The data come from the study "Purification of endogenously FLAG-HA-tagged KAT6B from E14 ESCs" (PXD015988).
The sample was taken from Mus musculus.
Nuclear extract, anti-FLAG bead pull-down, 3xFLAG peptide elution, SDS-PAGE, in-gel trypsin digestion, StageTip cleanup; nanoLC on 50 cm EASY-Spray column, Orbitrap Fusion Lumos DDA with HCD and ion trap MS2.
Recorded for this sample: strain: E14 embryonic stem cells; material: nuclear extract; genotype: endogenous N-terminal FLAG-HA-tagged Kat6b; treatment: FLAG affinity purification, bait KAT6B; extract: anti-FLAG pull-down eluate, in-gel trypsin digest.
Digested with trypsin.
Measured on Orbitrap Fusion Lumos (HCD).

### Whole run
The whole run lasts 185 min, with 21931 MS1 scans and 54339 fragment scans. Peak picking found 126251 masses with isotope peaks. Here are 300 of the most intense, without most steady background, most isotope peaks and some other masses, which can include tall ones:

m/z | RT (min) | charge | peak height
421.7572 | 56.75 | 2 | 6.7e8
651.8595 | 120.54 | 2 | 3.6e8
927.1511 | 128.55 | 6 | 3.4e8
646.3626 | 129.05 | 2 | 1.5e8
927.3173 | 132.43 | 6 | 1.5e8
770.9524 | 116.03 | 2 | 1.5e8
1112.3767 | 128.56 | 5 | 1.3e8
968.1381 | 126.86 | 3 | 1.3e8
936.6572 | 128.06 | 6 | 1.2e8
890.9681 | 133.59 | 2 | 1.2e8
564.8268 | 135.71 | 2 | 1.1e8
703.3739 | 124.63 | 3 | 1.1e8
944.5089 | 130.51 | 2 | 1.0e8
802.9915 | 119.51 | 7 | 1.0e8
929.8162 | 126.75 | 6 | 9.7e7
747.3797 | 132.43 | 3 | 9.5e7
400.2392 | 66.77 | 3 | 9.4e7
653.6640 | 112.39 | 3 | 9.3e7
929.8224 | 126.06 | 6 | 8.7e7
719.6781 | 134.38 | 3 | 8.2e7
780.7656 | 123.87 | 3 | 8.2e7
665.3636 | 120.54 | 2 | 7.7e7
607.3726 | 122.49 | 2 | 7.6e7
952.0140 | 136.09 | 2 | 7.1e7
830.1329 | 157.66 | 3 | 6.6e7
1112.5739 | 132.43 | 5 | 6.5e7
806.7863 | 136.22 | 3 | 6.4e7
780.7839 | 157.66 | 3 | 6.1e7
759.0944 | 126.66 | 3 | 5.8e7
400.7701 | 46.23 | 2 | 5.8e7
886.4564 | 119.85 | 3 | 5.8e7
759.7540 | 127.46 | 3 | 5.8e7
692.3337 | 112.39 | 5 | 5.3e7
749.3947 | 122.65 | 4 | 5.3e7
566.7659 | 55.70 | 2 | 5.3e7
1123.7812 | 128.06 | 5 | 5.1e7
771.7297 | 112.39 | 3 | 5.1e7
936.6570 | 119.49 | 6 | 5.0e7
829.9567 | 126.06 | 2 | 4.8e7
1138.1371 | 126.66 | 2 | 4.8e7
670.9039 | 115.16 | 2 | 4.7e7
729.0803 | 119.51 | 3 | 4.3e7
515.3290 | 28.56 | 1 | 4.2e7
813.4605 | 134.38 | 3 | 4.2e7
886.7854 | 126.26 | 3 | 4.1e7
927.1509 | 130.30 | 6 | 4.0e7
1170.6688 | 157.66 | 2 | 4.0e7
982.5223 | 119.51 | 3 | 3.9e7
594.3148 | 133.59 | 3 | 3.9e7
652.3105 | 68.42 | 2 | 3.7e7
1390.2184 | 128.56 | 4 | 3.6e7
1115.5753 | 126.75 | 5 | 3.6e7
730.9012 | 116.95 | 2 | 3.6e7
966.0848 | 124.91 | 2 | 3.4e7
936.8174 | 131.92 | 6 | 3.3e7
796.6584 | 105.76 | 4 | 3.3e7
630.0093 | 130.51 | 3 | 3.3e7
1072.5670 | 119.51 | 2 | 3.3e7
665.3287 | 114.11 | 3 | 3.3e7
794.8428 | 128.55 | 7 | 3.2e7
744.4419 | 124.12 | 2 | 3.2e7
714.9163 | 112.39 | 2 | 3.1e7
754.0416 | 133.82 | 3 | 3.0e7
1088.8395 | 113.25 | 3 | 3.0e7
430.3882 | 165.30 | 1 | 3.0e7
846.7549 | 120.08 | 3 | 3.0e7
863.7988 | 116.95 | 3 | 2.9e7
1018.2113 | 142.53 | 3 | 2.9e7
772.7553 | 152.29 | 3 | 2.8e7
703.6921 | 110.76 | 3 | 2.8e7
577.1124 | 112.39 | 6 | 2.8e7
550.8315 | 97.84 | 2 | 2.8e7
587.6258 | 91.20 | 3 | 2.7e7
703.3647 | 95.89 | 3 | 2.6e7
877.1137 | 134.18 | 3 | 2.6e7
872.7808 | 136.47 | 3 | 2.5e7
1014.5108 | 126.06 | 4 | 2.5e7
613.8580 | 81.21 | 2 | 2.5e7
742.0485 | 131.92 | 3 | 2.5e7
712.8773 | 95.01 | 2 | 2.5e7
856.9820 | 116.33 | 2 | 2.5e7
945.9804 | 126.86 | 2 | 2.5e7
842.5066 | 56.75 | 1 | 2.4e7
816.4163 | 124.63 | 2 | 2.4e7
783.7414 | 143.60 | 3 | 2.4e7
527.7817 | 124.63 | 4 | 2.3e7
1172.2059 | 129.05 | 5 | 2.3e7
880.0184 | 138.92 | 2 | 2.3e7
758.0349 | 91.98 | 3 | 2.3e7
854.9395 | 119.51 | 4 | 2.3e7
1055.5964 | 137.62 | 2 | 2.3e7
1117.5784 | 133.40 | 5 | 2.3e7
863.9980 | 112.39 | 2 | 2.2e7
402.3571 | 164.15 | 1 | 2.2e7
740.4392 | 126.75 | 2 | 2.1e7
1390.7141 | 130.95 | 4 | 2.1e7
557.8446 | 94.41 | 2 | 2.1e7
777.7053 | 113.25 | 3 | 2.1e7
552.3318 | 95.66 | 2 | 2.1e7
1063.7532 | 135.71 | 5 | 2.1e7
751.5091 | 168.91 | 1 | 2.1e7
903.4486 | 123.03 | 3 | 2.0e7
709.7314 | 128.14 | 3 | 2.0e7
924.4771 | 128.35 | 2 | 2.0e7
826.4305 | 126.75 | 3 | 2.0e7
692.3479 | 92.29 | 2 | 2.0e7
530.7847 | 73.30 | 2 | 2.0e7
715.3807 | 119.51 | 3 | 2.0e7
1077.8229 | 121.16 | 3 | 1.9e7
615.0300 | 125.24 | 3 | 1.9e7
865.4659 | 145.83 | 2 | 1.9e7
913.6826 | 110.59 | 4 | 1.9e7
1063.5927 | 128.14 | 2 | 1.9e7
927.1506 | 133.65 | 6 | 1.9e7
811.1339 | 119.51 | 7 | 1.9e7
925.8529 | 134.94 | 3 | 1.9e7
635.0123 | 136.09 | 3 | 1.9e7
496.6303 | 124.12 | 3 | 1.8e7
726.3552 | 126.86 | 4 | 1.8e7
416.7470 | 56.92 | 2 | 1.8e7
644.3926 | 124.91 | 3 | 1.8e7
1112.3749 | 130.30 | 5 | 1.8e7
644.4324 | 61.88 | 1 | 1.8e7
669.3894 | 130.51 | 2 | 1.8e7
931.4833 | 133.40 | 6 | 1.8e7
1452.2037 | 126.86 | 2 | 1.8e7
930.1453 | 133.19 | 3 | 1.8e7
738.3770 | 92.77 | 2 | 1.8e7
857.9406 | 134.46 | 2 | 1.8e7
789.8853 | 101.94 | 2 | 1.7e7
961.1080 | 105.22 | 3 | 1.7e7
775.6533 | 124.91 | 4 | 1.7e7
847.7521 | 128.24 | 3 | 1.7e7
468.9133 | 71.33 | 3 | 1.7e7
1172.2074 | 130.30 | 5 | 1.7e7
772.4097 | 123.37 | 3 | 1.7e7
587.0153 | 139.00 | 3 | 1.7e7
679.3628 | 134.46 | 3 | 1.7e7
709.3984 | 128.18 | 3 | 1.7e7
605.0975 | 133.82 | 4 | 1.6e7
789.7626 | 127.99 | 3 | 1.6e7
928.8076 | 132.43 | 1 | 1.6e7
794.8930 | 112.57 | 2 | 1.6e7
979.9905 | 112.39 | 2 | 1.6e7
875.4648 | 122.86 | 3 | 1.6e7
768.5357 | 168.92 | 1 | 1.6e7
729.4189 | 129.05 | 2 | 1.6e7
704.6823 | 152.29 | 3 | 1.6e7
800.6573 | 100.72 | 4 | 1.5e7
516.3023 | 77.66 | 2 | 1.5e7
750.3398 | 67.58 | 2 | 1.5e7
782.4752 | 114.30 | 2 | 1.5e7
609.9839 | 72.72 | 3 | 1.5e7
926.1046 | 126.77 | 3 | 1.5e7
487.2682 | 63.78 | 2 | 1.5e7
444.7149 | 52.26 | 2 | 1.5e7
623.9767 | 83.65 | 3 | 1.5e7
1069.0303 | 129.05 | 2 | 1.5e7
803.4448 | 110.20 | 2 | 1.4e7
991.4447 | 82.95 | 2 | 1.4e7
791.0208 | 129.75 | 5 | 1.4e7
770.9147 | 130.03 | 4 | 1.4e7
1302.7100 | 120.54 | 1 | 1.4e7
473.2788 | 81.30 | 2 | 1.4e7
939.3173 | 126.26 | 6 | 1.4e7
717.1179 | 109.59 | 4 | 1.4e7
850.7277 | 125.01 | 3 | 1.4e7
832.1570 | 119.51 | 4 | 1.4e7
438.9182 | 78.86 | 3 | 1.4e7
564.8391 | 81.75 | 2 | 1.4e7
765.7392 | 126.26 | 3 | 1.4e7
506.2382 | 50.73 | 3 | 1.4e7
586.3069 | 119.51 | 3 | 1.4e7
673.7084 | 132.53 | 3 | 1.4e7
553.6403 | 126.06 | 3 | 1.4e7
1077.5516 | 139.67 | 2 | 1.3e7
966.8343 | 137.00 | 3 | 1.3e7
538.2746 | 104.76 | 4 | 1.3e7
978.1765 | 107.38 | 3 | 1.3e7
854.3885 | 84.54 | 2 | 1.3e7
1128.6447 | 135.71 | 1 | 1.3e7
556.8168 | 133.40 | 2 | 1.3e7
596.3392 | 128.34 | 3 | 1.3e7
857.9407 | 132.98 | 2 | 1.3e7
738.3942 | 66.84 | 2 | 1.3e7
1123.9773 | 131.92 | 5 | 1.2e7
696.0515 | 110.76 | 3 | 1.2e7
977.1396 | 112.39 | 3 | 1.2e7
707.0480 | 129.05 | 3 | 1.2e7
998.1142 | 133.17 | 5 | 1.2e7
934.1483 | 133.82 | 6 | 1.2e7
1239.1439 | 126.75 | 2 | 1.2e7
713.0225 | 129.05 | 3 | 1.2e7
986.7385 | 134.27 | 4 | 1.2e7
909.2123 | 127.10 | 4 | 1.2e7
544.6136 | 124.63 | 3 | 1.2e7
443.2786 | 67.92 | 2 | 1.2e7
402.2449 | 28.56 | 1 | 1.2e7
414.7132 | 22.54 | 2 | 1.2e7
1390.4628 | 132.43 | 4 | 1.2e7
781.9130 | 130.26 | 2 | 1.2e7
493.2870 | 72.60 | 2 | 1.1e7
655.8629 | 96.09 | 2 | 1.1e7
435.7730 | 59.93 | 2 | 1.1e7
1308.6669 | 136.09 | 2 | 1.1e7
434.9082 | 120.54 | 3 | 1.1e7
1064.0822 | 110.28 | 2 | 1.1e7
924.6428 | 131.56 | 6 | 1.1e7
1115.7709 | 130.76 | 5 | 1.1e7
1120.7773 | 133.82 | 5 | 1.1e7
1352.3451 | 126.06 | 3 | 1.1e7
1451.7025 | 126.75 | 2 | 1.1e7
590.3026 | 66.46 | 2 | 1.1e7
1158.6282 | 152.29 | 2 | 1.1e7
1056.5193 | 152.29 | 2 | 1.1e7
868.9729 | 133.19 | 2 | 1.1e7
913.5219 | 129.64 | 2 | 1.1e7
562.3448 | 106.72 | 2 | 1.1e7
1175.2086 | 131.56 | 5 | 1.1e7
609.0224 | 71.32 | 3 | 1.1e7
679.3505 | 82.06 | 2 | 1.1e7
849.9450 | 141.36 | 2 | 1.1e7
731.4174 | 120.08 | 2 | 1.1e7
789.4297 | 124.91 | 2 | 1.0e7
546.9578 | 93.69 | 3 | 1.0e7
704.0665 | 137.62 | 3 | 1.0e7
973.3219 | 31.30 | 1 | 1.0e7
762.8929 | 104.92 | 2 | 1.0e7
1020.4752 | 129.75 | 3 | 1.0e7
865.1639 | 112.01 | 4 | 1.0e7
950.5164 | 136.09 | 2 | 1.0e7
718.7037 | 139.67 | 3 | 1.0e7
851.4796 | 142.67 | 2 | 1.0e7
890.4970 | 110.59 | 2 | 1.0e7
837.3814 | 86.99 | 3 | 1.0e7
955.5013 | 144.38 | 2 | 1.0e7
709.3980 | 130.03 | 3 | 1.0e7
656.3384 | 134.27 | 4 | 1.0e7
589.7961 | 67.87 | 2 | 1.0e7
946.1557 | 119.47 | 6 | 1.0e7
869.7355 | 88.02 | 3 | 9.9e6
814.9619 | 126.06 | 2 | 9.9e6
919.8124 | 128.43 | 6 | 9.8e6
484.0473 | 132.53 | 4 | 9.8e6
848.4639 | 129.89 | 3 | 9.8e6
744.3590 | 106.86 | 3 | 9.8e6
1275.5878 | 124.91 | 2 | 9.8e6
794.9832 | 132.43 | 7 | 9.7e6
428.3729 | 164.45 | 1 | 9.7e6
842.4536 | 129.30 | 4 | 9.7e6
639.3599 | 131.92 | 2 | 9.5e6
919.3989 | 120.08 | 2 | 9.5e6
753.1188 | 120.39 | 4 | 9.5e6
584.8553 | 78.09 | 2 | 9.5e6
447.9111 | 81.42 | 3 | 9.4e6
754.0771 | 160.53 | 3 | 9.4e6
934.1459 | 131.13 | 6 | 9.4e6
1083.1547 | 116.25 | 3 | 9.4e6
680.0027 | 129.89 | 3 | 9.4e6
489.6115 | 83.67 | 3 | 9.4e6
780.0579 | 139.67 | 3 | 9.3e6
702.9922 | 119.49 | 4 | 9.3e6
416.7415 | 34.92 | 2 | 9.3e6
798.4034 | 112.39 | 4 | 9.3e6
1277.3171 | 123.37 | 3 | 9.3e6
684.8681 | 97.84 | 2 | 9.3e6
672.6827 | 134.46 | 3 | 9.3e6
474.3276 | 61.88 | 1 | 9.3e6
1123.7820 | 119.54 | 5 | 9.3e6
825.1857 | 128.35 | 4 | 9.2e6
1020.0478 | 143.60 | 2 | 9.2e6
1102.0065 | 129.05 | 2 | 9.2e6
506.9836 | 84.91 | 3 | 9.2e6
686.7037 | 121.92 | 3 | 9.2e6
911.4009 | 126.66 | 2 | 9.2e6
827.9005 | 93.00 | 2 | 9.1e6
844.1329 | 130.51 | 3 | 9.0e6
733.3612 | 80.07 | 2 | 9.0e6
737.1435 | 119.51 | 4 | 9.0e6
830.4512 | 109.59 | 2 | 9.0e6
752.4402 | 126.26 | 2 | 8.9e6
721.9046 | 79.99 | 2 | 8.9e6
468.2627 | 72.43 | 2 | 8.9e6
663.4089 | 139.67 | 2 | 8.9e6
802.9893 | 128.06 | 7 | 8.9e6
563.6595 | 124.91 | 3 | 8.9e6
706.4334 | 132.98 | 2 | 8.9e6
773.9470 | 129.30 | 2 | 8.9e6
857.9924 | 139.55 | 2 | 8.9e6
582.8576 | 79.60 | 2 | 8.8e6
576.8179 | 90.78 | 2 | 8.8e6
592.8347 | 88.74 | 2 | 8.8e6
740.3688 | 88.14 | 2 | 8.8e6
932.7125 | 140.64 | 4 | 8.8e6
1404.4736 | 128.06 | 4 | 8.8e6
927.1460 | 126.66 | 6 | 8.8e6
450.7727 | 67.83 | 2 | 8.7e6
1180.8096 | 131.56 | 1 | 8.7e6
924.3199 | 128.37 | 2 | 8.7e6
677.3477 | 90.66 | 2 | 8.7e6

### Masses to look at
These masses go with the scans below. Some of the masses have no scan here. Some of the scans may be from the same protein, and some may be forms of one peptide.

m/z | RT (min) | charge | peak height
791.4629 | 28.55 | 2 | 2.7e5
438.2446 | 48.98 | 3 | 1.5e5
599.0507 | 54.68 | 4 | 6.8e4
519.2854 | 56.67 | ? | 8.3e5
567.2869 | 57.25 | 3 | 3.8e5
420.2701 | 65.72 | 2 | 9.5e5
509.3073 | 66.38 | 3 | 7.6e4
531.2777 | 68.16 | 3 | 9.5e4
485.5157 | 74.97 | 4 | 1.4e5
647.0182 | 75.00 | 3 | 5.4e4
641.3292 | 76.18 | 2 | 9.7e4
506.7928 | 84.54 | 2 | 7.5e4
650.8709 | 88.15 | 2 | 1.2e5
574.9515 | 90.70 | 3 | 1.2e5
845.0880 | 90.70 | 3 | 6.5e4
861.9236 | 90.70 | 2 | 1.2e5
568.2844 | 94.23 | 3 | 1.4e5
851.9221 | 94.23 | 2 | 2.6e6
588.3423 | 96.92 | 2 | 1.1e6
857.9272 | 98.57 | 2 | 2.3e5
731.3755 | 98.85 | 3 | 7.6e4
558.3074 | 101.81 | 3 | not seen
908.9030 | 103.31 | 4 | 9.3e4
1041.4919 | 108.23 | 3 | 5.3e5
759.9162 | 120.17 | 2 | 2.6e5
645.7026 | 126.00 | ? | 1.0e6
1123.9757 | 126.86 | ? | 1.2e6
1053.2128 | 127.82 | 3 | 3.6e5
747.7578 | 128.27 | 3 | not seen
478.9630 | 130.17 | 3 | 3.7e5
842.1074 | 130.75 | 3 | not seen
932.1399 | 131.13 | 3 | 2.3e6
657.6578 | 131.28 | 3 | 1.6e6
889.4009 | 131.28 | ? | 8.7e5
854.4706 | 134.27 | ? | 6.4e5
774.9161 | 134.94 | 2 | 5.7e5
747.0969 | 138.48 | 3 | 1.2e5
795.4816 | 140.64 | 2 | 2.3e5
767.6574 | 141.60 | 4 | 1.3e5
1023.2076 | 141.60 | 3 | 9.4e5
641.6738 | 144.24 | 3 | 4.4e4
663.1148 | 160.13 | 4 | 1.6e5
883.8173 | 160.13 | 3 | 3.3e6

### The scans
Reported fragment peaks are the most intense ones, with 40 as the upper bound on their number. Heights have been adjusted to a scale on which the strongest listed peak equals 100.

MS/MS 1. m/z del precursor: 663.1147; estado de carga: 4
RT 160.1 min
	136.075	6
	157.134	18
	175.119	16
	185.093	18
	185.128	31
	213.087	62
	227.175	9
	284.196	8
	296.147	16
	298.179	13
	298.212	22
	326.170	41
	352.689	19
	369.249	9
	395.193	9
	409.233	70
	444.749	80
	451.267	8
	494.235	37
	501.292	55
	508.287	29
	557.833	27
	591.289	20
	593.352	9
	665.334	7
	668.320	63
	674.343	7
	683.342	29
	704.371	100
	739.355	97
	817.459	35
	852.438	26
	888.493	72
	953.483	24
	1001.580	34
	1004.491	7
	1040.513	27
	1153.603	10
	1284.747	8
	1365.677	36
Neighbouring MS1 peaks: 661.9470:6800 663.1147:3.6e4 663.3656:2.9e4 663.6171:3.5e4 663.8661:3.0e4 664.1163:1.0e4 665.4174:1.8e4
Matches:
1) HGAIDPLLALLAVPDLSTLAC(cam)GYLR (confidence 0.99)
Protein: Importin subunit alpha-1 (Kpna2, P52293)
Fragment ions: 175.12: y1; 451.27: y3; 508.29: y4; 668.32: y5; 739.36: y6; 852.44: y7; 953.48: y8; 1040.51: y9; 1153.60: y10; 1365.68: y12; 683.34: y12 2+; 494.24: b5; 591.29: b6; 296.15: b6 2+; 704.37: b7; 352.69: b7 2+; 817.46: b8; 409.23: b8 2+; 888.49: b9; 444.75: b9 2+; 1001.58: b10; 501.29: b10 2+; 557.83: b11 2+; 593.35: b12 2+; 674.34: y12-H2O 2+; 157.13: internal-AI-CO; 185.09: internal-DP-CO; 185.13: internal-AI; 213.09: internal-DP; 227.18: internal-LL; 284.20: internal-LAV; 298.21: internal-LLA; 326.17: internal-IDP; 369.25: internal-ALLA; 136.08: imm(Y)

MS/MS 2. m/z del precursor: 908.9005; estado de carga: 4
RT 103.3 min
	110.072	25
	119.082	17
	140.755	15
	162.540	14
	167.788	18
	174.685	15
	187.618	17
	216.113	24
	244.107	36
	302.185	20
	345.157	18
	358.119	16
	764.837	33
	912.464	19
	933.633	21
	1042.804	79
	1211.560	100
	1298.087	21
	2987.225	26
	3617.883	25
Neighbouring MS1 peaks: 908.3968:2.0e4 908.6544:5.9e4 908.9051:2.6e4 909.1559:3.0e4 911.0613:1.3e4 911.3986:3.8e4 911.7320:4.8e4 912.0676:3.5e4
Matches:
1) GWTC(cam)PTPDSTREDLTYC(cam)EHLPDSPEDIPWR via the M+2 peak (confidence 0.60)
2) none of these (confidence 0.40)
Protein: Bromodomain adjacent to zinc finger domain protein 2A (Baz2a, Q91YE5), if the peptide is right
Fragment ions: 912.46: y7; 1211.56: y10; 1042.80: y26 3+; 244.11: b2; 345.16: b3; 216.11: a2; 110.07: imm(H)

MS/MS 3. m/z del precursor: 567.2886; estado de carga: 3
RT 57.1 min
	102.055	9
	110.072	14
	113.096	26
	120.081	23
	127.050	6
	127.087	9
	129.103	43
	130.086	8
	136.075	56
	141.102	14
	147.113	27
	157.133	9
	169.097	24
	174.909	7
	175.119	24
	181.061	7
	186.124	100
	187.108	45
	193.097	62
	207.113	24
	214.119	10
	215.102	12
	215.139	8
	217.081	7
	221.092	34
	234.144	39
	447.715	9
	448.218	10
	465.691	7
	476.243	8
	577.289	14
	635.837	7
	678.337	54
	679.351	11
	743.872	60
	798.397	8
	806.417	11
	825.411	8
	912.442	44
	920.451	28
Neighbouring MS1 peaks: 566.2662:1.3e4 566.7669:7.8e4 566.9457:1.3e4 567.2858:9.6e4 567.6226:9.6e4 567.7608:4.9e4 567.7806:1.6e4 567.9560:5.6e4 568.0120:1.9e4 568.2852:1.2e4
Matches: no peptide assigned

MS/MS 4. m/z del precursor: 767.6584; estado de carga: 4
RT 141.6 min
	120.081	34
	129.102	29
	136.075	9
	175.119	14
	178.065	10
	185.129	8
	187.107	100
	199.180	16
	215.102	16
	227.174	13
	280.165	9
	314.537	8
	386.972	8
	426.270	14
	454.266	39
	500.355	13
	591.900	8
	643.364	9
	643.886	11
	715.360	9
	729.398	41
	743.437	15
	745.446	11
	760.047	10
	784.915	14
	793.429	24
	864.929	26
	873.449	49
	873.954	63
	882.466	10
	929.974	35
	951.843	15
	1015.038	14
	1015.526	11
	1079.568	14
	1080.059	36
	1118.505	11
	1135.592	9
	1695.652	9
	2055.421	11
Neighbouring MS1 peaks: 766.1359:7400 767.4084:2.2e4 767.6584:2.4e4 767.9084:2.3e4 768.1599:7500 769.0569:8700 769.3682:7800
Matches:
1) DVPSLGVLQEGLLC(cam)QGDSLDKVQDLLVR via the M+1 peak (confidence 0.90)
Protein: Bromodomain adjacent to zinc finger domain protein 2A (Baz2a, Q91YE5)
Fragment ions: 175.12: y1; 500.36: y4; 743.44: y6; 729.40: y13 2+; 793.43: y14 2+; 873.45: y15 2+; 1015.04: y18 2+; 1079.57: y19 2+; 215.10: b2; 784.92: y14-NH3 2+; 864.93: y15-NH3 2+; 187.11: a2; 199.18: internal-LL-CO; 227.17: internal-LL; 454.27: internal-PSLGV; 873.95: y15 2+ isotope

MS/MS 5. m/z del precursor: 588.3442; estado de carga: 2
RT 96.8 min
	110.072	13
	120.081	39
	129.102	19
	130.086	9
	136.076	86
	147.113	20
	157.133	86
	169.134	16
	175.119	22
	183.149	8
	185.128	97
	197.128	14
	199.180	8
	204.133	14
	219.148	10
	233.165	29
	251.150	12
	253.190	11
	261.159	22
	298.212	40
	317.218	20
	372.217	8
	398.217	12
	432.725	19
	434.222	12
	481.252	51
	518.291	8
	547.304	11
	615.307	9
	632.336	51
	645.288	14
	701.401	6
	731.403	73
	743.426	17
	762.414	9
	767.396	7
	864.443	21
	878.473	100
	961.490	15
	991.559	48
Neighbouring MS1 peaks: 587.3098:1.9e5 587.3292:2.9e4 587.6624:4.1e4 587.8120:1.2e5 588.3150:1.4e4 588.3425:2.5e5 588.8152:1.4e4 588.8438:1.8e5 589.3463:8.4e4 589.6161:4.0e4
Matches:
1) ALLFVNTLER (confidence 0.99)
Protein: Probable ATP-dependent RNA helicase DDX56 (Ddx56, Q9D0R4)
Fragment ions: 175.12: y1; 518.29: y4; 632.34: y5; 731.40: y6; 878.47: y7; 991.56: y8; 185.13: b2; 298.21: b3; 615.31: y5-NH3; 157.13: a2; 233.17: internal-LF-CO; 261.16: internal-LF; 120.08: imm(F)

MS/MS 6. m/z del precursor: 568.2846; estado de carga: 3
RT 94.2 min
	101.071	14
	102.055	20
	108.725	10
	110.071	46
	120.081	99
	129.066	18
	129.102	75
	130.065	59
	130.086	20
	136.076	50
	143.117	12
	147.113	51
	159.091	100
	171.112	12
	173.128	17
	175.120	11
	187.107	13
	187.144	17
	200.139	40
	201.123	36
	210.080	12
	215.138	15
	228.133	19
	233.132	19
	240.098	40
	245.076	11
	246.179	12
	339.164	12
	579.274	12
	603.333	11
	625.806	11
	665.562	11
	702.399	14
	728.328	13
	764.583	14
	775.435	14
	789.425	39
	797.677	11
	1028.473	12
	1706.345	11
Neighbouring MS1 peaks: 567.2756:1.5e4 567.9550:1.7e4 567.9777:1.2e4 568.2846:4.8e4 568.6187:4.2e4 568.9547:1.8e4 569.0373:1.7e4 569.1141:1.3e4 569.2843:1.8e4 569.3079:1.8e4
Matches:
1) NNQGTVNWSVEDIVK (confidence 0.90)
Protein: Importin subunit alpha-1 (Kpna2, P52293)
Fragment ions: 147.11: y1; 246.18: y2; 603.33: y5; 702.40: y6; 789.43: y7; 728.33: b7; 129.10: y1-H2O; 130.09: y1-NH3; 101.07: imm(Q); 102.06: imm(E); 159.09: imm(W)

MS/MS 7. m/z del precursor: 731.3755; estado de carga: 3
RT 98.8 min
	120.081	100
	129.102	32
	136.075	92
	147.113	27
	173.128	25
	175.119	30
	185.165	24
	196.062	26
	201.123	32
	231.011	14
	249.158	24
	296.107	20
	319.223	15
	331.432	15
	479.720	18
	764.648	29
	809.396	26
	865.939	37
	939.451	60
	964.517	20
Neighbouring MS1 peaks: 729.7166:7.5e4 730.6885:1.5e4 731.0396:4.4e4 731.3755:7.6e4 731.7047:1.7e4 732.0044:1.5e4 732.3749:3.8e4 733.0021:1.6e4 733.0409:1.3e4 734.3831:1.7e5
Matches:
1) LSIM(ox)IEEC(cam)GGLDKIEALQR via the M+1 peak (confidence 0.90)
Protein: Importin subunit alpha-1 (Kpna2, P52293)
Fragment ions: 175.12: y1; 809.40: y14 2+; 865.94: y15 2+; 939.45: y16 2+; 201.12: b2; 173.13: a2

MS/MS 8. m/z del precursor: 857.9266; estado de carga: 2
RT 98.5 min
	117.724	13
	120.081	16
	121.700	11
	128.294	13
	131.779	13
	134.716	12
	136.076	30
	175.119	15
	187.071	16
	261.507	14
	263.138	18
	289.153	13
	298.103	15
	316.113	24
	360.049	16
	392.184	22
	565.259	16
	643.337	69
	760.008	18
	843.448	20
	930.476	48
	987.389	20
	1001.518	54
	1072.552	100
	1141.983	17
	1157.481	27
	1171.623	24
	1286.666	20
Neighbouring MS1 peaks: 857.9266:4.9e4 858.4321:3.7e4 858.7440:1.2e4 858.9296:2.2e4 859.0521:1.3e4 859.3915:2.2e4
Matches:
1) EGEIDVAASSIPELER (confidence 0.99)
Protein: Bromodomain adjacent to zinc finger domain protein 2A (Baz2a, Q91YE5)
Fragment ions: 175.12: y1; 643.34: y5; 843.45: y7; 930.48: y8; 1001.52: y9; 1072.55: y10; 1171.62: y11; 1286.67: y12; 187.07: b2; 316.11: b3; 298.10: b3-H2O

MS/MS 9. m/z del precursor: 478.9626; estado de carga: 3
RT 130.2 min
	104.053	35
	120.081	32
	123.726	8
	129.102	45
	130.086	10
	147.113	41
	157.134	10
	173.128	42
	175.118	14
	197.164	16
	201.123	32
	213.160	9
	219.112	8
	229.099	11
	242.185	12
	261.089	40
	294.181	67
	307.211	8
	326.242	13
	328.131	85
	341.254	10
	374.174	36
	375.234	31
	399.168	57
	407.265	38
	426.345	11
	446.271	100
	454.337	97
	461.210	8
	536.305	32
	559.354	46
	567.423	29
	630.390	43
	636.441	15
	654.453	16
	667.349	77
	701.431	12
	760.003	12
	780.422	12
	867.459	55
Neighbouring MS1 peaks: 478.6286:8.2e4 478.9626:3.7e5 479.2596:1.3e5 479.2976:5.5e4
Matches:
1) KLVIISLMELFK via the M+1 peak (confidence 0.99)
Protein: Nucleolar complex protein 3 homolog (Noc3l, Q8VI84)
Fragment ions: 147.11: y1; 294.18: y2; 407.27: y3; 536.31: y4; 667.35: y5; 780.42: y6; 867.46: y7; 242.19: b2; 341.25: b3; 454.34: b4; 567.42: b5; 654.45: b6; 129.10: y1-H2O; 130.09: y1-NH3; 636.44: b6-H2O; 426.35: a4; 173.13: internal-IS-CO; 201.12: internal-IS; 213.16: internal-LV; 261.09: internal-ME; 326.24: internal-LVI; 374.17: internal-LME; 104.05: imm(M); 120.08: imm(F)

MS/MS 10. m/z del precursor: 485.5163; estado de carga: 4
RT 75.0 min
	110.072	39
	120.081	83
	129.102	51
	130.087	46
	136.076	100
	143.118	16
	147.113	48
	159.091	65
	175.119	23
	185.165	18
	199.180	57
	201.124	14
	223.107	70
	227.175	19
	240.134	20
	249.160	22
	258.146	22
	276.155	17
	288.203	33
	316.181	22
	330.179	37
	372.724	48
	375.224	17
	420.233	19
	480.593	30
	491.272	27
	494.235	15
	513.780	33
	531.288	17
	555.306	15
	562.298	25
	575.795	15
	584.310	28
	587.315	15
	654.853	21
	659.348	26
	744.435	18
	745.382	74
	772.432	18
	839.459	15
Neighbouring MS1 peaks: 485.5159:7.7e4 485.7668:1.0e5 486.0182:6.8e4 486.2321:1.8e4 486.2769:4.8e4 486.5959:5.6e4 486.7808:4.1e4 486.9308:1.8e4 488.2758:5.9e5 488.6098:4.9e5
Matches:
1) YLREPLWAAHEVVVEK (confidence 0.99)
Protein: Bromodomain adjacent to zinc finger domain protein 2A (Baz2a, Q91YE5)
Fragment ions: 147.11: y1; 276.16: y2; 375.22: y3; 839.46: y7; 420.23: y7 2+; 491.27: y9 2+; 584.31: y10 2+; 562.30: b4; 659.35: b5; 330.18: b5 2+; 772.43: b6; 555.31: b14 3+; 129.10: y1-H2O; 130.09: y1-NH3; 258.15: y2-H2O; 575.80: y10-NH3 2+; 745.38: y13-NH3 2+; 249.16: a2; 744.44: a6; 110.07: imm(H); 136.08: imm(Y); 159.09: imm(W)

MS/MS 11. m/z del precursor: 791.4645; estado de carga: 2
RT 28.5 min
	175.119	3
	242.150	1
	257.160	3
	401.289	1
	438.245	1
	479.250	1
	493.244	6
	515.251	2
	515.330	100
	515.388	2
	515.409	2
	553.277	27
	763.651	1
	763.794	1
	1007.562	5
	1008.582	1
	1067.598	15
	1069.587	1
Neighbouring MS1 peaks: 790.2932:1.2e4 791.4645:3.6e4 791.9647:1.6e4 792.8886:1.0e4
Matches: no reliable match

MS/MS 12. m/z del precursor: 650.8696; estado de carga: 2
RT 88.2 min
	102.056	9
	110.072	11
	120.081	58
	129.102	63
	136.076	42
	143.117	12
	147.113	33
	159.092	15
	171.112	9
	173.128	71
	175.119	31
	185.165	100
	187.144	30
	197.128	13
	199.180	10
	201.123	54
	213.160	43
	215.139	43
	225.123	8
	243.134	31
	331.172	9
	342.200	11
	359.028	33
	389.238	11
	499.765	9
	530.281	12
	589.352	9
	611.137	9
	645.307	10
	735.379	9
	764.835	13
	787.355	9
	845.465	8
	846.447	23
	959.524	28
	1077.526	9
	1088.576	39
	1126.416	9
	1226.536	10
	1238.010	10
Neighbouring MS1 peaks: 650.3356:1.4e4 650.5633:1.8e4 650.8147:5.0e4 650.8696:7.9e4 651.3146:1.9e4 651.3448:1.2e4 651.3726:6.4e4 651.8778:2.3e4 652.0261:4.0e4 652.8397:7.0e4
Matches:
1) LVELEQSILEK (confidence 0.99)
Protein: Kinesin-like protein KIF20B (Kif20b, Q80WE4)
Fragment ions: 147.11: y1; 389.24: y3; 589.35: y5; 846.45: y7; 959.52: y8; 1088.58: y9; 213.16: b2; 342.20: b3; 129.10: y1-H2O; 185.17: a2

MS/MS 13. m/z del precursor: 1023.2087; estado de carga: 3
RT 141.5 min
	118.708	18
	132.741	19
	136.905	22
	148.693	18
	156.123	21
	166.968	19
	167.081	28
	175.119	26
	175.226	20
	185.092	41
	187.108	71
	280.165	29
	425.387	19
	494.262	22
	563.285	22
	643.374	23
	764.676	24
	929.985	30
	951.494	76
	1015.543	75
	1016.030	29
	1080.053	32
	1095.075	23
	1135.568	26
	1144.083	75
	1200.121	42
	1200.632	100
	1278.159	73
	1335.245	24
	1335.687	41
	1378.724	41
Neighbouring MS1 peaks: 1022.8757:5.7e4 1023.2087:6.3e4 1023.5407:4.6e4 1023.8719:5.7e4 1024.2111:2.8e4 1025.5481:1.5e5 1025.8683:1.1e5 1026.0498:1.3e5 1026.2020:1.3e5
Matches:
1) DVPSLGVLQEGLLC(cam)QGDSLDKVQDLLVR via the M+1 peak (confidence 0.35)
2) DVPSLGVLQEGLLC(cam)Q(deam)GDSLDKVQDLLVR (confidence 0.10)
3) none of these (confidence 0.55)
Protein: Bromodomain adjacent to zinc finger domain protein 2A (Baz2a, Q91YE5), if the peptide is right
Fragment ions (top candidate): 175.12: y1; 643.37: y11 2+; 929.99: y16 2+; 1200.12: y21 2+; 1278.16: y23 2+; 494.26: b5-H2O; 187.11: a2; 1200.63: y21 2+ isotope

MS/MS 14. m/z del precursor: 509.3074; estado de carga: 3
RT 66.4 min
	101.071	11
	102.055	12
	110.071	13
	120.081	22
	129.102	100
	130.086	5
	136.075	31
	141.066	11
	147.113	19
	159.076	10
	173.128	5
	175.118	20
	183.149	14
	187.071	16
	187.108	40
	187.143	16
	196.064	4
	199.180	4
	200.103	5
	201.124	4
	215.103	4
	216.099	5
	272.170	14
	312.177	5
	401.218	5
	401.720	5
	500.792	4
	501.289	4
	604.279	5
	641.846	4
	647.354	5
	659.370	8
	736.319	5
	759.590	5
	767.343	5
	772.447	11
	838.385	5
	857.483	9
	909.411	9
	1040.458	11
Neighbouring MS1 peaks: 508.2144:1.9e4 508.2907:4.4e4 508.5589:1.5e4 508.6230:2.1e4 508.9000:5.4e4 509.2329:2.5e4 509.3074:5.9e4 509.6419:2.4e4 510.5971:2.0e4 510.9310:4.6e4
Matches:
1) KVEALKPLFVEPR (confidence 0.90)
Protein: Regulator of telomere elongation helicase 1 (Rtel1, Q0VGM9)
Fragment ions: 175.12: y1; 272.17: y2; 401.22: y3; 647.35: y5; 857.48: y7; 102.06: imm(E); 120.08: imm(F)

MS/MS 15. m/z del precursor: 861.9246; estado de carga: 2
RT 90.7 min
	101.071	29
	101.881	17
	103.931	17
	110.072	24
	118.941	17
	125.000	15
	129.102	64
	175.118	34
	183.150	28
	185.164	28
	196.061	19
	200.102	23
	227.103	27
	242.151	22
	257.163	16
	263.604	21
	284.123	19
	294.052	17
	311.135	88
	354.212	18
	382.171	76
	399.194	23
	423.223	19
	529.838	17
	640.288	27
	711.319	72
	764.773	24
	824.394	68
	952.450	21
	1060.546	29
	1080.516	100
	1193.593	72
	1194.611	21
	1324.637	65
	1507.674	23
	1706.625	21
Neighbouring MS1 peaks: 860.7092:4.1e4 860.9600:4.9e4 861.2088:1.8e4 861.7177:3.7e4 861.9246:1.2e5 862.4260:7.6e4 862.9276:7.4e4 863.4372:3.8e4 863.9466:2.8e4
Matches:
1) QAQAMIQQLAAYC(cam)AR (confidence 0.99)
Protein: Probable ATP-dependent RNA helicase DDX56 (Ddx56, Q9D0R4)
Fragment ions: 175.12: y1; 640.29: y5; 711.32: y6; 824.39: y7; 952.45: y8; 1080.52: y9; 1193.59: y10; 1324.64: y11; 200.10: b2; 399.19: b4; 311.14: b3-NH3; 382.17: b4-NH3; 101.07: a1

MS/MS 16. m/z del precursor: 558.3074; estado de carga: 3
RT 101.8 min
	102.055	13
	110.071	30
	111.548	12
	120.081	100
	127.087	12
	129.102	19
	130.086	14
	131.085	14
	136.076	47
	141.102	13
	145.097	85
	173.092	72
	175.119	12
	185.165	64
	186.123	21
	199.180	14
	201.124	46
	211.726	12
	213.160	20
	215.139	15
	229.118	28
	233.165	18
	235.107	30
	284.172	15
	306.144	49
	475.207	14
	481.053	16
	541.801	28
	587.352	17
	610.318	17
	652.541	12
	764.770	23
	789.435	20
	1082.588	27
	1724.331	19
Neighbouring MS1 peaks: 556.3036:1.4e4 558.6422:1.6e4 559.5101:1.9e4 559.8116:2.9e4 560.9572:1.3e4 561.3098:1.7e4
Matches:
1) TAAYAIPM(ox)LQSLLHK (confidence 0.60)
2) none of these (confidence 0.40)
Protein: Probable ATP-dependent RNA helicase DDX56 (Ddx56, Q9D0R4), if the peptide is right
Fragment ions: 284.17: y2; 1082.59: y9; 541.80: y9 2+; 173.09: b2; 129.10: y1-H2O; 130.09: y1-NH3; 145.10: a2; 306.14: internal-AAY; 110.07: imm(H); 136.08: imm(Y)

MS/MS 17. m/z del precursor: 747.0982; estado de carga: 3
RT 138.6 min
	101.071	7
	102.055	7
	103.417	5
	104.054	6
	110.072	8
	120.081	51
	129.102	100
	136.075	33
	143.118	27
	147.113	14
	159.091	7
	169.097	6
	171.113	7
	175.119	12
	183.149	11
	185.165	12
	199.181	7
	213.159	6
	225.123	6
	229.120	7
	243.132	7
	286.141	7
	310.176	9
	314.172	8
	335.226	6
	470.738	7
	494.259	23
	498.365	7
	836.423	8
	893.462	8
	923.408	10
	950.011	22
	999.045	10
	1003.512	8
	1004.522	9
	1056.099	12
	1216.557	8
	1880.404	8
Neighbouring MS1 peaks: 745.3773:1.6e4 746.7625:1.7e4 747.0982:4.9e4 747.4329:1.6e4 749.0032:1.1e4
Matches:
1) KLVIISLMELFKDITPSYK via the M+1 peak (confidence 0.90)
Protein: Nucleolar complex protein 3 homolog (Noc3l, Q8VI84)
Fragment ions: 147.11: y1; 310.18: y2; 494.26: y4; 836.42: y14 2+; 999.05: y17 2+; 129.10: y1-H2O; 286.14: internal-TPS; 102.06: imm(E); 104.05: imm(M); 120.08: imm(F); 136.08: imm(Y)

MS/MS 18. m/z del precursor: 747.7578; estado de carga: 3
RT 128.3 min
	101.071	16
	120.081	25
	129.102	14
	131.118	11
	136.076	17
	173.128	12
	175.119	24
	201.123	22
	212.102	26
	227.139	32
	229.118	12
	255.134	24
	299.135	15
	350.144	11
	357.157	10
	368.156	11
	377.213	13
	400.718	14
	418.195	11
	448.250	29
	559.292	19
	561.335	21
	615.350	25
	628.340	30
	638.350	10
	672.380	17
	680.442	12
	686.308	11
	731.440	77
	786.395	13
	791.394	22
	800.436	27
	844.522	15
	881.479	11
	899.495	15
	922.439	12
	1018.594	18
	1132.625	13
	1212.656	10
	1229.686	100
Matches:
1) LC(cam)TLALQVLPNSSIGLLATTR (confidence 0.99)
Protein: Nucleolar complex protein 3 homolog (Noc3l, Q8VI84)
Fragment ions: 175.12: y1; 377.21: y3; 448.25: y4; 561.34: y5; 731.44: y7; 844.52: y8; 1018.59: y10; 1132.63: y11; 1229.69: y12; 615.35: y12 2+; 559.29: b5; 672.38: b6; 800.44: b7; 899.50: b8; 1212.66: y12-NH3; 357.16: b3-H2O; 881.48: b8-H2O; 173.13: internal-SI-CO; 201.12: internal-SI; 212.10: internal-PN; 299.14: internal-PNS; 101.07: imm(Q)

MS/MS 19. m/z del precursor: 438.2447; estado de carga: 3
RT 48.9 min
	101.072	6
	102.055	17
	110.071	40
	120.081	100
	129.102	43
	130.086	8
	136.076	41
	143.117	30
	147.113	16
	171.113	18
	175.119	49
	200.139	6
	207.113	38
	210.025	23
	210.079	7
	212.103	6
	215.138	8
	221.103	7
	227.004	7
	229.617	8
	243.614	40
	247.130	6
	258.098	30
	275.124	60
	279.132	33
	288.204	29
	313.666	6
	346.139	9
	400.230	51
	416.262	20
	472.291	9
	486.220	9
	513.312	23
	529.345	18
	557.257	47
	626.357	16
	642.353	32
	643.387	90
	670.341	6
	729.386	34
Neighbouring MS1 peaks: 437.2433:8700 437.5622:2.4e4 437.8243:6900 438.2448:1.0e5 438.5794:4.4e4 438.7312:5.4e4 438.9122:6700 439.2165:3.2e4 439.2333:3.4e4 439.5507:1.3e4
Matches:
1) HHPNALNLQLR (confidence 0.99)
Protein: Anaphase-promoting complex subunit 1 (Anapc1, P53995)
Fragment ions: 175.12: y1; 288.20: y2; 416.26: y3; 529.35: y4; 643.39: y5; 275.12: b2; 486.22: b4; 243.61: b4 2+; 557.26: b5; 279.13: b5 2+; 670.34: b6; 626.36: y5-NH3; 247.13: a2; 212.10: internal-PN; 101.07: imm(Q); 110.07: imm(H)
Apparently also in the isolation window: FSEIPQR/2 at m/z 438.73, with 400.23: y3; 513.31: y4; 642.35: y5; 729.39: y6

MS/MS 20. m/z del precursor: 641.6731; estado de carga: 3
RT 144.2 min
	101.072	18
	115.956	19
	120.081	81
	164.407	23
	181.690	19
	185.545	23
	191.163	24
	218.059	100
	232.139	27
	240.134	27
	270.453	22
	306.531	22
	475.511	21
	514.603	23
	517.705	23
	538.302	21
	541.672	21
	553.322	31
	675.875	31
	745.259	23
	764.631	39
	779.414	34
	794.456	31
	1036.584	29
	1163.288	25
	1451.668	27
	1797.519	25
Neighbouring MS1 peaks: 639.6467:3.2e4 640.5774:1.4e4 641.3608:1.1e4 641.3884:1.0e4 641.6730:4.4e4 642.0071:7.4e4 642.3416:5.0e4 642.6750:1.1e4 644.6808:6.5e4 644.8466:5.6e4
Matches:
1) GC(cam)ILESLDQIIQHLAGR (confidence 0.90)
Protein: Regulator of telomere elongation helicase 1 (Rtel1, Q0VGM9)
Fragment ions: 232.14: y2; 553.32: y5; 794.46: y7; 675.88: y12 2+; 218.06: b2; 101.07: imm(Q)

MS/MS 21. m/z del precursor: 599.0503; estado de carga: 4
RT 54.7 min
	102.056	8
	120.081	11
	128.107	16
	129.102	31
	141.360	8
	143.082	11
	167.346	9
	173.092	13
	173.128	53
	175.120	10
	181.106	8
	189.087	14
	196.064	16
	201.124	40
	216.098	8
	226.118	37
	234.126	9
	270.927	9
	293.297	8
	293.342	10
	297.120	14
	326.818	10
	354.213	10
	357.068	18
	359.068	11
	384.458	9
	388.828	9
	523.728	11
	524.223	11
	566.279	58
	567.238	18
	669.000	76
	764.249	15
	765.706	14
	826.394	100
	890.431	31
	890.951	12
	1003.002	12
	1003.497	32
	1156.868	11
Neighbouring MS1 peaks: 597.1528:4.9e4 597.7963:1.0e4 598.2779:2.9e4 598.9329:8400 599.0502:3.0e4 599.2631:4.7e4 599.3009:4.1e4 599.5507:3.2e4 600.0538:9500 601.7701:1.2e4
Matches:
1) VTSTPQKPQAEQEENRFTFR (confidence 0.90)
Protein: Anaphase-promoting complex subunit 1 (Anapc1, P53995)
Fragment ions: 175.12: y1; 826.39: y13 2+; 890.43: y14 2+; 1003.00: y16 2+; 669.00: y16 3+; 201.12: b2; 173.13: a2; 189.09: internal-TS; 226.12: internal-PQ; 354.21: internal-PQK; 102.06: imm(E); 120.08: imm(F)

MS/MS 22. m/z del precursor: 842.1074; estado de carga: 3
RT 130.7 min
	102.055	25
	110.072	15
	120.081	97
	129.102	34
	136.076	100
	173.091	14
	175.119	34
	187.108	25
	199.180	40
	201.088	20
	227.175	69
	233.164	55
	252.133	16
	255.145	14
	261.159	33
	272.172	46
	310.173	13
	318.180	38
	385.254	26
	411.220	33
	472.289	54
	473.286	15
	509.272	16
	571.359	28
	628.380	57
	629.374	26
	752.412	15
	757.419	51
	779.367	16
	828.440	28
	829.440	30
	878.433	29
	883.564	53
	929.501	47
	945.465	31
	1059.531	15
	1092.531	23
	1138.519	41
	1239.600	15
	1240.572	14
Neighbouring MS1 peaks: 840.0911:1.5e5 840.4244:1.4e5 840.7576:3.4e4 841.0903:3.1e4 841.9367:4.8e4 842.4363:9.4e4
Matches:
1) LLVPVDVDTNTPC(cam)YALIEVTYK via the M+1 peak (confidence 0.50)
2) none of these (confidence 0.50)
Protein: Anaphase-promoting complex subunit 1 (Anapc1, P53995), if the peptide is right
Fragment ions: 310.17: y2; 411.22: y3; 752.41: y6; 227.18: b2; 129.10: y1-H2O; 199.18: a2; 102.06: imm(E); 136.08: imm(Y)

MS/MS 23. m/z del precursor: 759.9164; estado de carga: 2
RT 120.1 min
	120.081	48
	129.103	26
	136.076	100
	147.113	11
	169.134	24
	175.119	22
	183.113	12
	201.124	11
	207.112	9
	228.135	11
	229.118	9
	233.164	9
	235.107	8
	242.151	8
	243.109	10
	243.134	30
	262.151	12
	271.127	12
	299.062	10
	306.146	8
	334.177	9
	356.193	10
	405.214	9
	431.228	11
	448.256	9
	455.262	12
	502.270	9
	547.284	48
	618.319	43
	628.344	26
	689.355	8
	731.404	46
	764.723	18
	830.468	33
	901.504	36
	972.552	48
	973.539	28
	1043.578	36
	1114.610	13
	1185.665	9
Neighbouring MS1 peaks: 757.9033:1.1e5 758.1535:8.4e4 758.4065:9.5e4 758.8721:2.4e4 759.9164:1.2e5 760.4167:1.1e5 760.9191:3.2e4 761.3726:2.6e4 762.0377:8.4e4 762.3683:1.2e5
Matches:
1) GLYAAAAAVLAGVESR (confidence 0.99)
Protein: 28S rRNA (cytosine-C(5))-methyltransferase (Nsun5, Q8K4F6)
Fragment ions: 175.12: y1; 262.15: y2; 731.40: y7; 830.47: y8; 1043.58: y11; 1114.61: y12; 1185.67: y13; 334.18: b3; 405.21: b4; 547.28: b6; 618.32: b7; 689.36: b8; 901.50: b10; 972.55: b11; 201.12: internal-VE-CO; 207.11: internal-YA-CO; 228.14: internal-AGV; 229.12: internal-VE; 235.11: internal-YA; 242.15: internal-AAV; 306.15: internal-YAA; 136.08: imm(Y)

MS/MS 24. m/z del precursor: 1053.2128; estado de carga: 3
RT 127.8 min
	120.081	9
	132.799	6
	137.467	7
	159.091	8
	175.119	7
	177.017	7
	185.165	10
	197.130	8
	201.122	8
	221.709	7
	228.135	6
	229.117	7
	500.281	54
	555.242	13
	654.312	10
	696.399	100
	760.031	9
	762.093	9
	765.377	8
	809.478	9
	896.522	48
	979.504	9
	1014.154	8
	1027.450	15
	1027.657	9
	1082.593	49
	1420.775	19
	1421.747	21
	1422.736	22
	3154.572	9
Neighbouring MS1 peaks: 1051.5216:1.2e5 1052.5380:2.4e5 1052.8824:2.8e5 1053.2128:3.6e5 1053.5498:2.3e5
Matches:
1) LDITSLQAAQHELPAAEGEVWSLPVPVER via the M+2 peak (confidence 0.45)
2) LDITSLQAAQ(deam)HELPAAEGEVWSLPVPVER via the M+1 peak (confidence 0.25)
3) LDITSLQ(deam)AAQHELPAAEGEVWSLPVPVER via the M+1 peak (confidence 0.20)
Protein: Katanin p60 ATPase-containing subunit A1 (Katna1, Q9WV86)
Fragment ions (top candidate): 175.12: y1; 500.28: y4; 696.40: y6; 809.48: y7; 896.52: y8; 1082.59: y9; 229.12: b2; 201.12: a2; 555.24: internal-PAAEGE; 159.09: imm(W)

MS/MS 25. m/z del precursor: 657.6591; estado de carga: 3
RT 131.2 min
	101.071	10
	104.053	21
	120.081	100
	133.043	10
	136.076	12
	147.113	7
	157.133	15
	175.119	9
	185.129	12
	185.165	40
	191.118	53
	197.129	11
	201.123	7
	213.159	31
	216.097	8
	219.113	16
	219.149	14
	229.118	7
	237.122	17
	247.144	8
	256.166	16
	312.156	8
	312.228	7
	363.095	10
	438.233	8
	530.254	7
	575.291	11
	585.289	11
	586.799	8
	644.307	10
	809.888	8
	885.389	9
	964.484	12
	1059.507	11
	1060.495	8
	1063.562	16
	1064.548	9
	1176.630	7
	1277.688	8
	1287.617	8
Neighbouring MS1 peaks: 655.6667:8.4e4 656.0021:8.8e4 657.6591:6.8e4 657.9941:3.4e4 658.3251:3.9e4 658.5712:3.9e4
Matches:
1) AFSDC(cam)LTIVEFLHSFGK (confidence 0.99)
Protein: Bromodomain adjacent to zinc finger domain protein 2A (Baz2a, Q91YE5)
Fragment ions: 147.11: y1; 438.23: y4; 575.29: y5; 964.48: y8; 1063.56: y9; 1176.63: y10; 1277.69: y11; 219.11: b2; 191.12: a2; 363.10: internal-SDC(cam); 120.08: imm(F); 133.04: imm(C(cam))

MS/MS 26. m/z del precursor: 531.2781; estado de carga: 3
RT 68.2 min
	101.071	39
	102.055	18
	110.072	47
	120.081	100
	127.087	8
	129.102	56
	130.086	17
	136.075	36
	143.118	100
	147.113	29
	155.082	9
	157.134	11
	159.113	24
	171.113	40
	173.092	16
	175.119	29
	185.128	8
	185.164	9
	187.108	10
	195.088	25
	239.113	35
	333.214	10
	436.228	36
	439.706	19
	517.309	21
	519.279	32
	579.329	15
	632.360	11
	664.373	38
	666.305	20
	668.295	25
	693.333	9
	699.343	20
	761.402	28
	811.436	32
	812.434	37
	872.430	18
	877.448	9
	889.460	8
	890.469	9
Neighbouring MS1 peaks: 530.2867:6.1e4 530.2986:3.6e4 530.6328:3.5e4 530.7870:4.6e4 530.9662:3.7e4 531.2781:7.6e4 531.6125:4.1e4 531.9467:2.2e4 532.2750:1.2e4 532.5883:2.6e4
Matches:
1) HGVGTESLFFDKVR (confidence 0.90)
Protein: Paired amphipathic helix protein Sin3a (Sin3a, Q60520)
Fragment ions: 175.12: y1; 517.31: y4; 664.37: y5; 811.44: y6; 195.09: b2; 668.30: b7; 102.06: imm(E); 110.07: imm(H); 120.08: imm(F)

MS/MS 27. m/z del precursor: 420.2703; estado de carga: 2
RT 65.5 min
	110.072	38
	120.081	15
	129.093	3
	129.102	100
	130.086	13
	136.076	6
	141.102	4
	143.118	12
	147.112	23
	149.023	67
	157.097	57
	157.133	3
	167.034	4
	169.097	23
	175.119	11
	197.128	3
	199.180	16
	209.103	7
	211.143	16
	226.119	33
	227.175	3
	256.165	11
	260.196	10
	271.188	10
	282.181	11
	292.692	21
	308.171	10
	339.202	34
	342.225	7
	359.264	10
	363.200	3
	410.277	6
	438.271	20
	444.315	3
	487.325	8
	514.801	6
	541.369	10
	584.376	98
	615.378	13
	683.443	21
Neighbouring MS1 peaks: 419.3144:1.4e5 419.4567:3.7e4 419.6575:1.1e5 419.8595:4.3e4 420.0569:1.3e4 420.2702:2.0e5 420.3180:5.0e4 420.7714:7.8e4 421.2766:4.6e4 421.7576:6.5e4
Matches:
1) GVVPQLVK (confidence 0.98)
Protein: Importin subunit alpha-1 (Kpna2, P52293)
Fragment ions: 147.11: y1; 359.26: y3; 487.33: y4; 584.38: y5; 292.69: y5 2+; 683.44: y6; 342.23: y6 2+; 157.10: b2; 256.17: b3; 130.09: y1-NH3; 129.10: a2; 197.13: internal-VP; 226.12: internal-PQ; 339.20: internal-PQL; 438.27: internal-VPQL

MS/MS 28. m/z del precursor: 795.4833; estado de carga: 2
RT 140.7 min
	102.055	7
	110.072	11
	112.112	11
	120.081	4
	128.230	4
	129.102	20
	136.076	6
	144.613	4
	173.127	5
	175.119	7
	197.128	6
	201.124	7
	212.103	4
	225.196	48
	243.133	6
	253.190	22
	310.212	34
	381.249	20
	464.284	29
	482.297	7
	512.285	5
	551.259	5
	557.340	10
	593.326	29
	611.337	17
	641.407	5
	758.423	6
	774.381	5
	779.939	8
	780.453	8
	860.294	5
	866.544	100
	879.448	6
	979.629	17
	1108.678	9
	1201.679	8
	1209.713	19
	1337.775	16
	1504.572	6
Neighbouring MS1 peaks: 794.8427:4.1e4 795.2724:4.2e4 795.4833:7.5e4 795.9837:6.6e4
Matches:
1) (+26)-LLGATELPIVTPALR (confidence 0.85)
2) none of these (confidence 0.15)
Protein: Importin subunit alpha-1 (Kpna2, P52293)
Fragment ions: 175.12: y1; 557.34: y5; 866.54: y8; 979.63: y9; 1108.68: y10; 1209.71: y11; 1337.78: y13; 253.19: b2; 310.21: b3; 381.25: b4; 482.30: b5; 611.34: b6; 464.28: b5-H2O; 593.33: b6-H2O; 112.11: a1; 225.20: a2; 173.13: internal-VT-CO; 201.12: internal-VT; 243.13: internal-EL; 102.06: imm(E)

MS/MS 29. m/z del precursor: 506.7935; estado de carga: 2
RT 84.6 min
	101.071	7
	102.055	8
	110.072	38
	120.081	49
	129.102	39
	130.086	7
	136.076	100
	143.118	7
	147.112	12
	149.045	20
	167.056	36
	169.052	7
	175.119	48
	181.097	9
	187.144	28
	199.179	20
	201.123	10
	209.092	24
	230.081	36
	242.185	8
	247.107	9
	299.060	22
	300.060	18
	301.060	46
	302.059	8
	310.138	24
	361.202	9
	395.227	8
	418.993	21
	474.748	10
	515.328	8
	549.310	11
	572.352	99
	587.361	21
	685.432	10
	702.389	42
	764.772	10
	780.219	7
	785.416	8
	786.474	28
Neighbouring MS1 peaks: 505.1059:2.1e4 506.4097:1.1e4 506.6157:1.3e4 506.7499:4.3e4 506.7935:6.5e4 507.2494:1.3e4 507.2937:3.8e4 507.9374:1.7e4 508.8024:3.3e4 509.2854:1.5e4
Matches:
1) EPTLGNLLR (confidence 0.99)
Protein: Protein FAM83D (Fam83d, Q9D7I8)
Fragment ions: 175.12: y1; 515.33: y4; 572.35: y5; 685.43: y6; 786.47: y7; 209.09: b2-H2O; 310.14: b3-H2O; 102.06: a1

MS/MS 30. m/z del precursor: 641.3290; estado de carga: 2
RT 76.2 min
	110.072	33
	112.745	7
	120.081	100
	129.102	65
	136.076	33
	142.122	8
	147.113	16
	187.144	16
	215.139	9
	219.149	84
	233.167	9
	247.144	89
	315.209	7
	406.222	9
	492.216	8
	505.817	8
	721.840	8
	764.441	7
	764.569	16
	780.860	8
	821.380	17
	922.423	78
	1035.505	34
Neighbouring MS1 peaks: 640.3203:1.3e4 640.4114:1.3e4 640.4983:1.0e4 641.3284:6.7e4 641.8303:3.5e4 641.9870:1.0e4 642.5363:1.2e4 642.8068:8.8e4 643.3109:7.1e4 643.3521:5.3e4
Matches:
1) VFITTDLC(cam)GQK (confidence 0.99)
Protein: Anaphase-promoting complex subunit 1 (Anapc1, P53995)
Fragment ions: 147.11: y1; 492.22: y4; 821.38: y7; 922.42: y8; 1035.51: y9; 247.14: b2; 129.10: y1-H2O; 219.15: a2; 187.14: internal-IT-CO; 215.14: internal-IT; 120.08: imm(F)

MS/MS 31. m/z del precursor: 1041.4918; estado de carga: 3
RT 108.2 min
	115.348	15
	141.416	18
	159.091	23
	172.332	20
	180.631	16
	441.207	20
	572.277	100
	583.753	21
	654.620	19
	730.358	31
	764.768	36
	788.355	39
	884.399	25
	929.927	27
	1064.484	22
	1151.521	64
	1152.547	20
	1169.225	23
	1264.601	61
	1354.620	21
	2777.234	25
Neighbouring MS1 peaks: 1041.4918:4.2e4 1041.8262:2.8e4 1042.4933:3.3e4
Matches:
1) LLHHNDPEVLADSC(cam)WAISYLTDGPNER (confidence 0.60)
2) none of these (confidence 0.40)
Protein: Importin subunit alpha-1 (Kpna2, P52293), if the peptide is right
Fragment ions: 572.28: y5; 788.36: y7; 1064.48: y9; 1151.52: y10; 1264.60: y11; 730.36: b6; 929.93: b16 2+; 884.40: y8-NH3; 159.09: imm(W)

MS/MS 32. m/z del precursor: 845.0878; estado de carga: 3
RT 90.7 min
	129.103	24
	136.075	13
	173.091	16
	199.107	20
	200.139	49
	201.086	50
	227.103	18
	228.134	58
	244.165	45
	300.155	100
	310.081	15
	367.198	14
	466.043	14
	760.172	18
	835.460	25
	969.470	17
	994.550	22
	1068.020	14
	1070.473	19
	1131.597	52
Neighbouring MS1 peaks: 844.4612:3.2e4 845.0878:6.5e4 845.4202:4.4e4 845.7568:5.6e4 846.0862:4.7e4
Matches:
1) AEVVPTPAPQTDAM(ox)DPEPLSQVPK (confidence 0.60)
2) none of these (confidence 0.40)
Protein: 28S rRNA (cytosine-C(5))-methyltransferase (Nsun5, Q8K4F6), if the peptide is right
Fragment ions: 244.17: y2; 994.55: y9; 1068.02: y20 2+; 201.09: b2; 300.16: b3; 129.10: y1-H2O; 173.09: a2; 199.11: internal-PT; 200.14: internal-QV-CO; 227.10: internal-PE; 228.13: internal-QV; 367.20: internal-PTPA

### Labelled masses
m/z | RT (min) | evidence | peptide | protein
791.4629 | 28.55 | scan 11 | not assigned | -
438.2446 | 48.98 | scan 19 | HHPNALNLQLR | Anapc1
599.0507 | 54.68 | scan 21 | VTSTPQKPQAEQEENRFTFR | Anapc1
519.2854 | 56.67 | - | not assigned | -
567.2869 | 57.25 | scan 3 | not assigned | -
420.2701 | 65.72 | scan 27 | GVVPQLVK | Kpna2
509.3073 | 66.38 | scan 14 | KVEALKPLFVEPR | Rtel1
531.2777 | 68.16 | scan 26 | HGVGTESLFFDKVR | Sin3a
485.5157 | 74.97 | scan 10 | YLREPLWAAHEVVVEK | Baz2a
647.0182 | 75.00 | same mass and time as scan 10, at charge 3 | YLREPLWAAHEVVVEK | Baz2a
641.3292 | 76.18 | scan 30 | VFITTDLC(cam)GQK | Anapc1
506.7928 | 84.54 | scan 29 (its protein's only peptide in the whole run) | EPTLGNLLR | Fam83d (rests on one peptide)
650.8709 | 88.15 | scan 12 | LVELEQSILEK | Kif20b
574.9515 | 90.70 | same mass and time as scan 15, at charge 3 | QAQAMIQQLAAYC(cam)AR | Ddx56
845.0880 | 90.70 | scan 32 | AEVVPTPAPQTDAM(ox)DPEPLSQVPK (uncertain) | Nsun5, if the peptide is right
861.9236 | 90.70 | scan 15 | QAQAMIQQLAAYC(cam)AR | Ddx56
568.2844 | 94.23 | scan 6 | NNQGTVNWSVEDIVK | Kpna2
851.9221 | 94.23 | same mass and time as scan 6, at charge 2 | NNQGTVNWSVEDIVK | Kpna2
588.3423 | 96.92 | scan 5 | ALLFVNTLER | Ddx56
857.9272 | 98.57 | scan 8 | EGEIDVAASSIPELER | Baz2a
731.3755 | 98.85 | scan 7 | LSIM(ox)IEEC(cam)GGLDKIEALQR via the M+1 peak | Kpna2
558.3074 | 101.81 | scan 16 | TAAYAIPM(ox)LQSLLHK (uncertain) | Ddx56, if the peptide is right
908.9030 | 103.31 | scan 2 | GWTC(cam)PTPDSTREDLTYC(cam)EHLPDSPEDIPWR via the M+2 peak (uncertain) | Baz2a, if the peptide is right
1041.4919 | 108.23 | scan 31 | LLHHNDPEVLADSC(cam)WAISYLTDGPNER (uncertain) | Kpna2, if the peptide is right
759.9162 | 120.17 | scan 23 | GLYAAAAAVLAGVESR | Nsun5
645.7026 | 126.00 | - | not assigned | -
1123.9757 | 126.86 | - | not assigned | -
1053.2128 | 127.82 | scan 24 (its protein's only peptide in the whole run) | LDITSLQAAQHELPAAEGEVWSLPVPVER via the M+2 peak (uncertain) | Katna1 (rests on one peptide)
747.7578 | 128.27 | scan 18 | LC(cam)TLALQVLPNSSIGLLATTR | Noc3l
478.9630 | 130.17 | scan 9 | KLVIISLMELFK via the M+1 peak | Noc3l
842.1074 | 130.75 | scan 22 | LLVPVDVDTNTPC(cam)YALIEVTYK via the M+1 peak (uncertain) | Anapc1, if the peptide is right
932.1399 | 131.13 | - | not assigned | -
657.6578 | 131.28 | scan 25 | AFSDC(cam)LTIVEFLHSFGK | Baz2a
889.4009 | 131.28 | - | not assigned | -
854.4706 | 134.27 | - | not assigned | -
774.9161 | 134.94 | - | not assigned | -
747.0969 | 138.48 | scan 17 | KLVIISLMELFKDITPSYK via the M+1 peak | Noc3l
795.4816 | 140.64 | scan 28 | (+26)-LLGATELPIVTPALR | Kpna2
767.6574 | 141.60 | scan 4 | DVPSLGVLQEGLLC(cam)QGDSLDKVQDLLVR via the M+1 peak | Baz2a
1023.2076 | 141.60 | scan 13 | DVPSLGVLQEGLLC(cam)QGDSLDKVQDLLVR via the M+1 peak (only a guess) | Baz2a, if the peptide is right
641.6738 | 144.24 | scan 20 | GC(cam)ILESLDQIIQHLAGR | Rtel1
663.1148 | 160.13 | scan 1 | HGAIDPLLALLAVPDLSTLAC(cam)GYLR | Kpna2
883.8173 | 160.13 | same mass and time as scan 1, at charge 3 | HGAIDPLLALLAVPDLSTLAC(cam)GYLR | Kpna2

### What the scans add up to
- Scans 1, 6, 7, 27 and 28: 5 peptides of Importin subunit alpha-1 (Kpna2, P52293). These scans cover residues 69-83, 203-227, 293-315 and 460-478 of its 529 residues. Scan 31 may belong here too.
- Scans 4, 8, 10 and 25: 4 peptides of Bromodomain adjacent to zinc finger domain protein 2A (Baz2a, Q91YE5). These scans cover residues 841-857, 866-893, 1064-1079 and 1587-1602 of its 1889 residues. Scans 2 and 13 may belong here too.
- Scans 5 and 15: 2 peptides of Probable ATP-dependent RNA helicase DDX56 (Ddx56, Q9D0R4). These scans cover residues 97-111 and 261-270 of its 546 residues. Scan 16 may belong here too.
- Scans 9, 17 and 18: 3 peptides of Nucleolar complex protein 3 homolog (Noc3l, Q8VI84). These scans cover residues 255-273 and 629-649 of its 807 residues.
- Scans 14 and 20: 2 peptides of Regulator of telomere elongation helicase 1 (Rtel1, Q0VGM9). These scans cover residues 363-379 and 581-593 of its 1203 residues.
- Scans 19, 21 and 30: 3 peptides of Anaphase-promoting complex subunit 1 (Anapc1, P53995). These scans cover residues 30-40, 430-440 and 899-918 of its 1944 residues. Scan 22 may belong here too.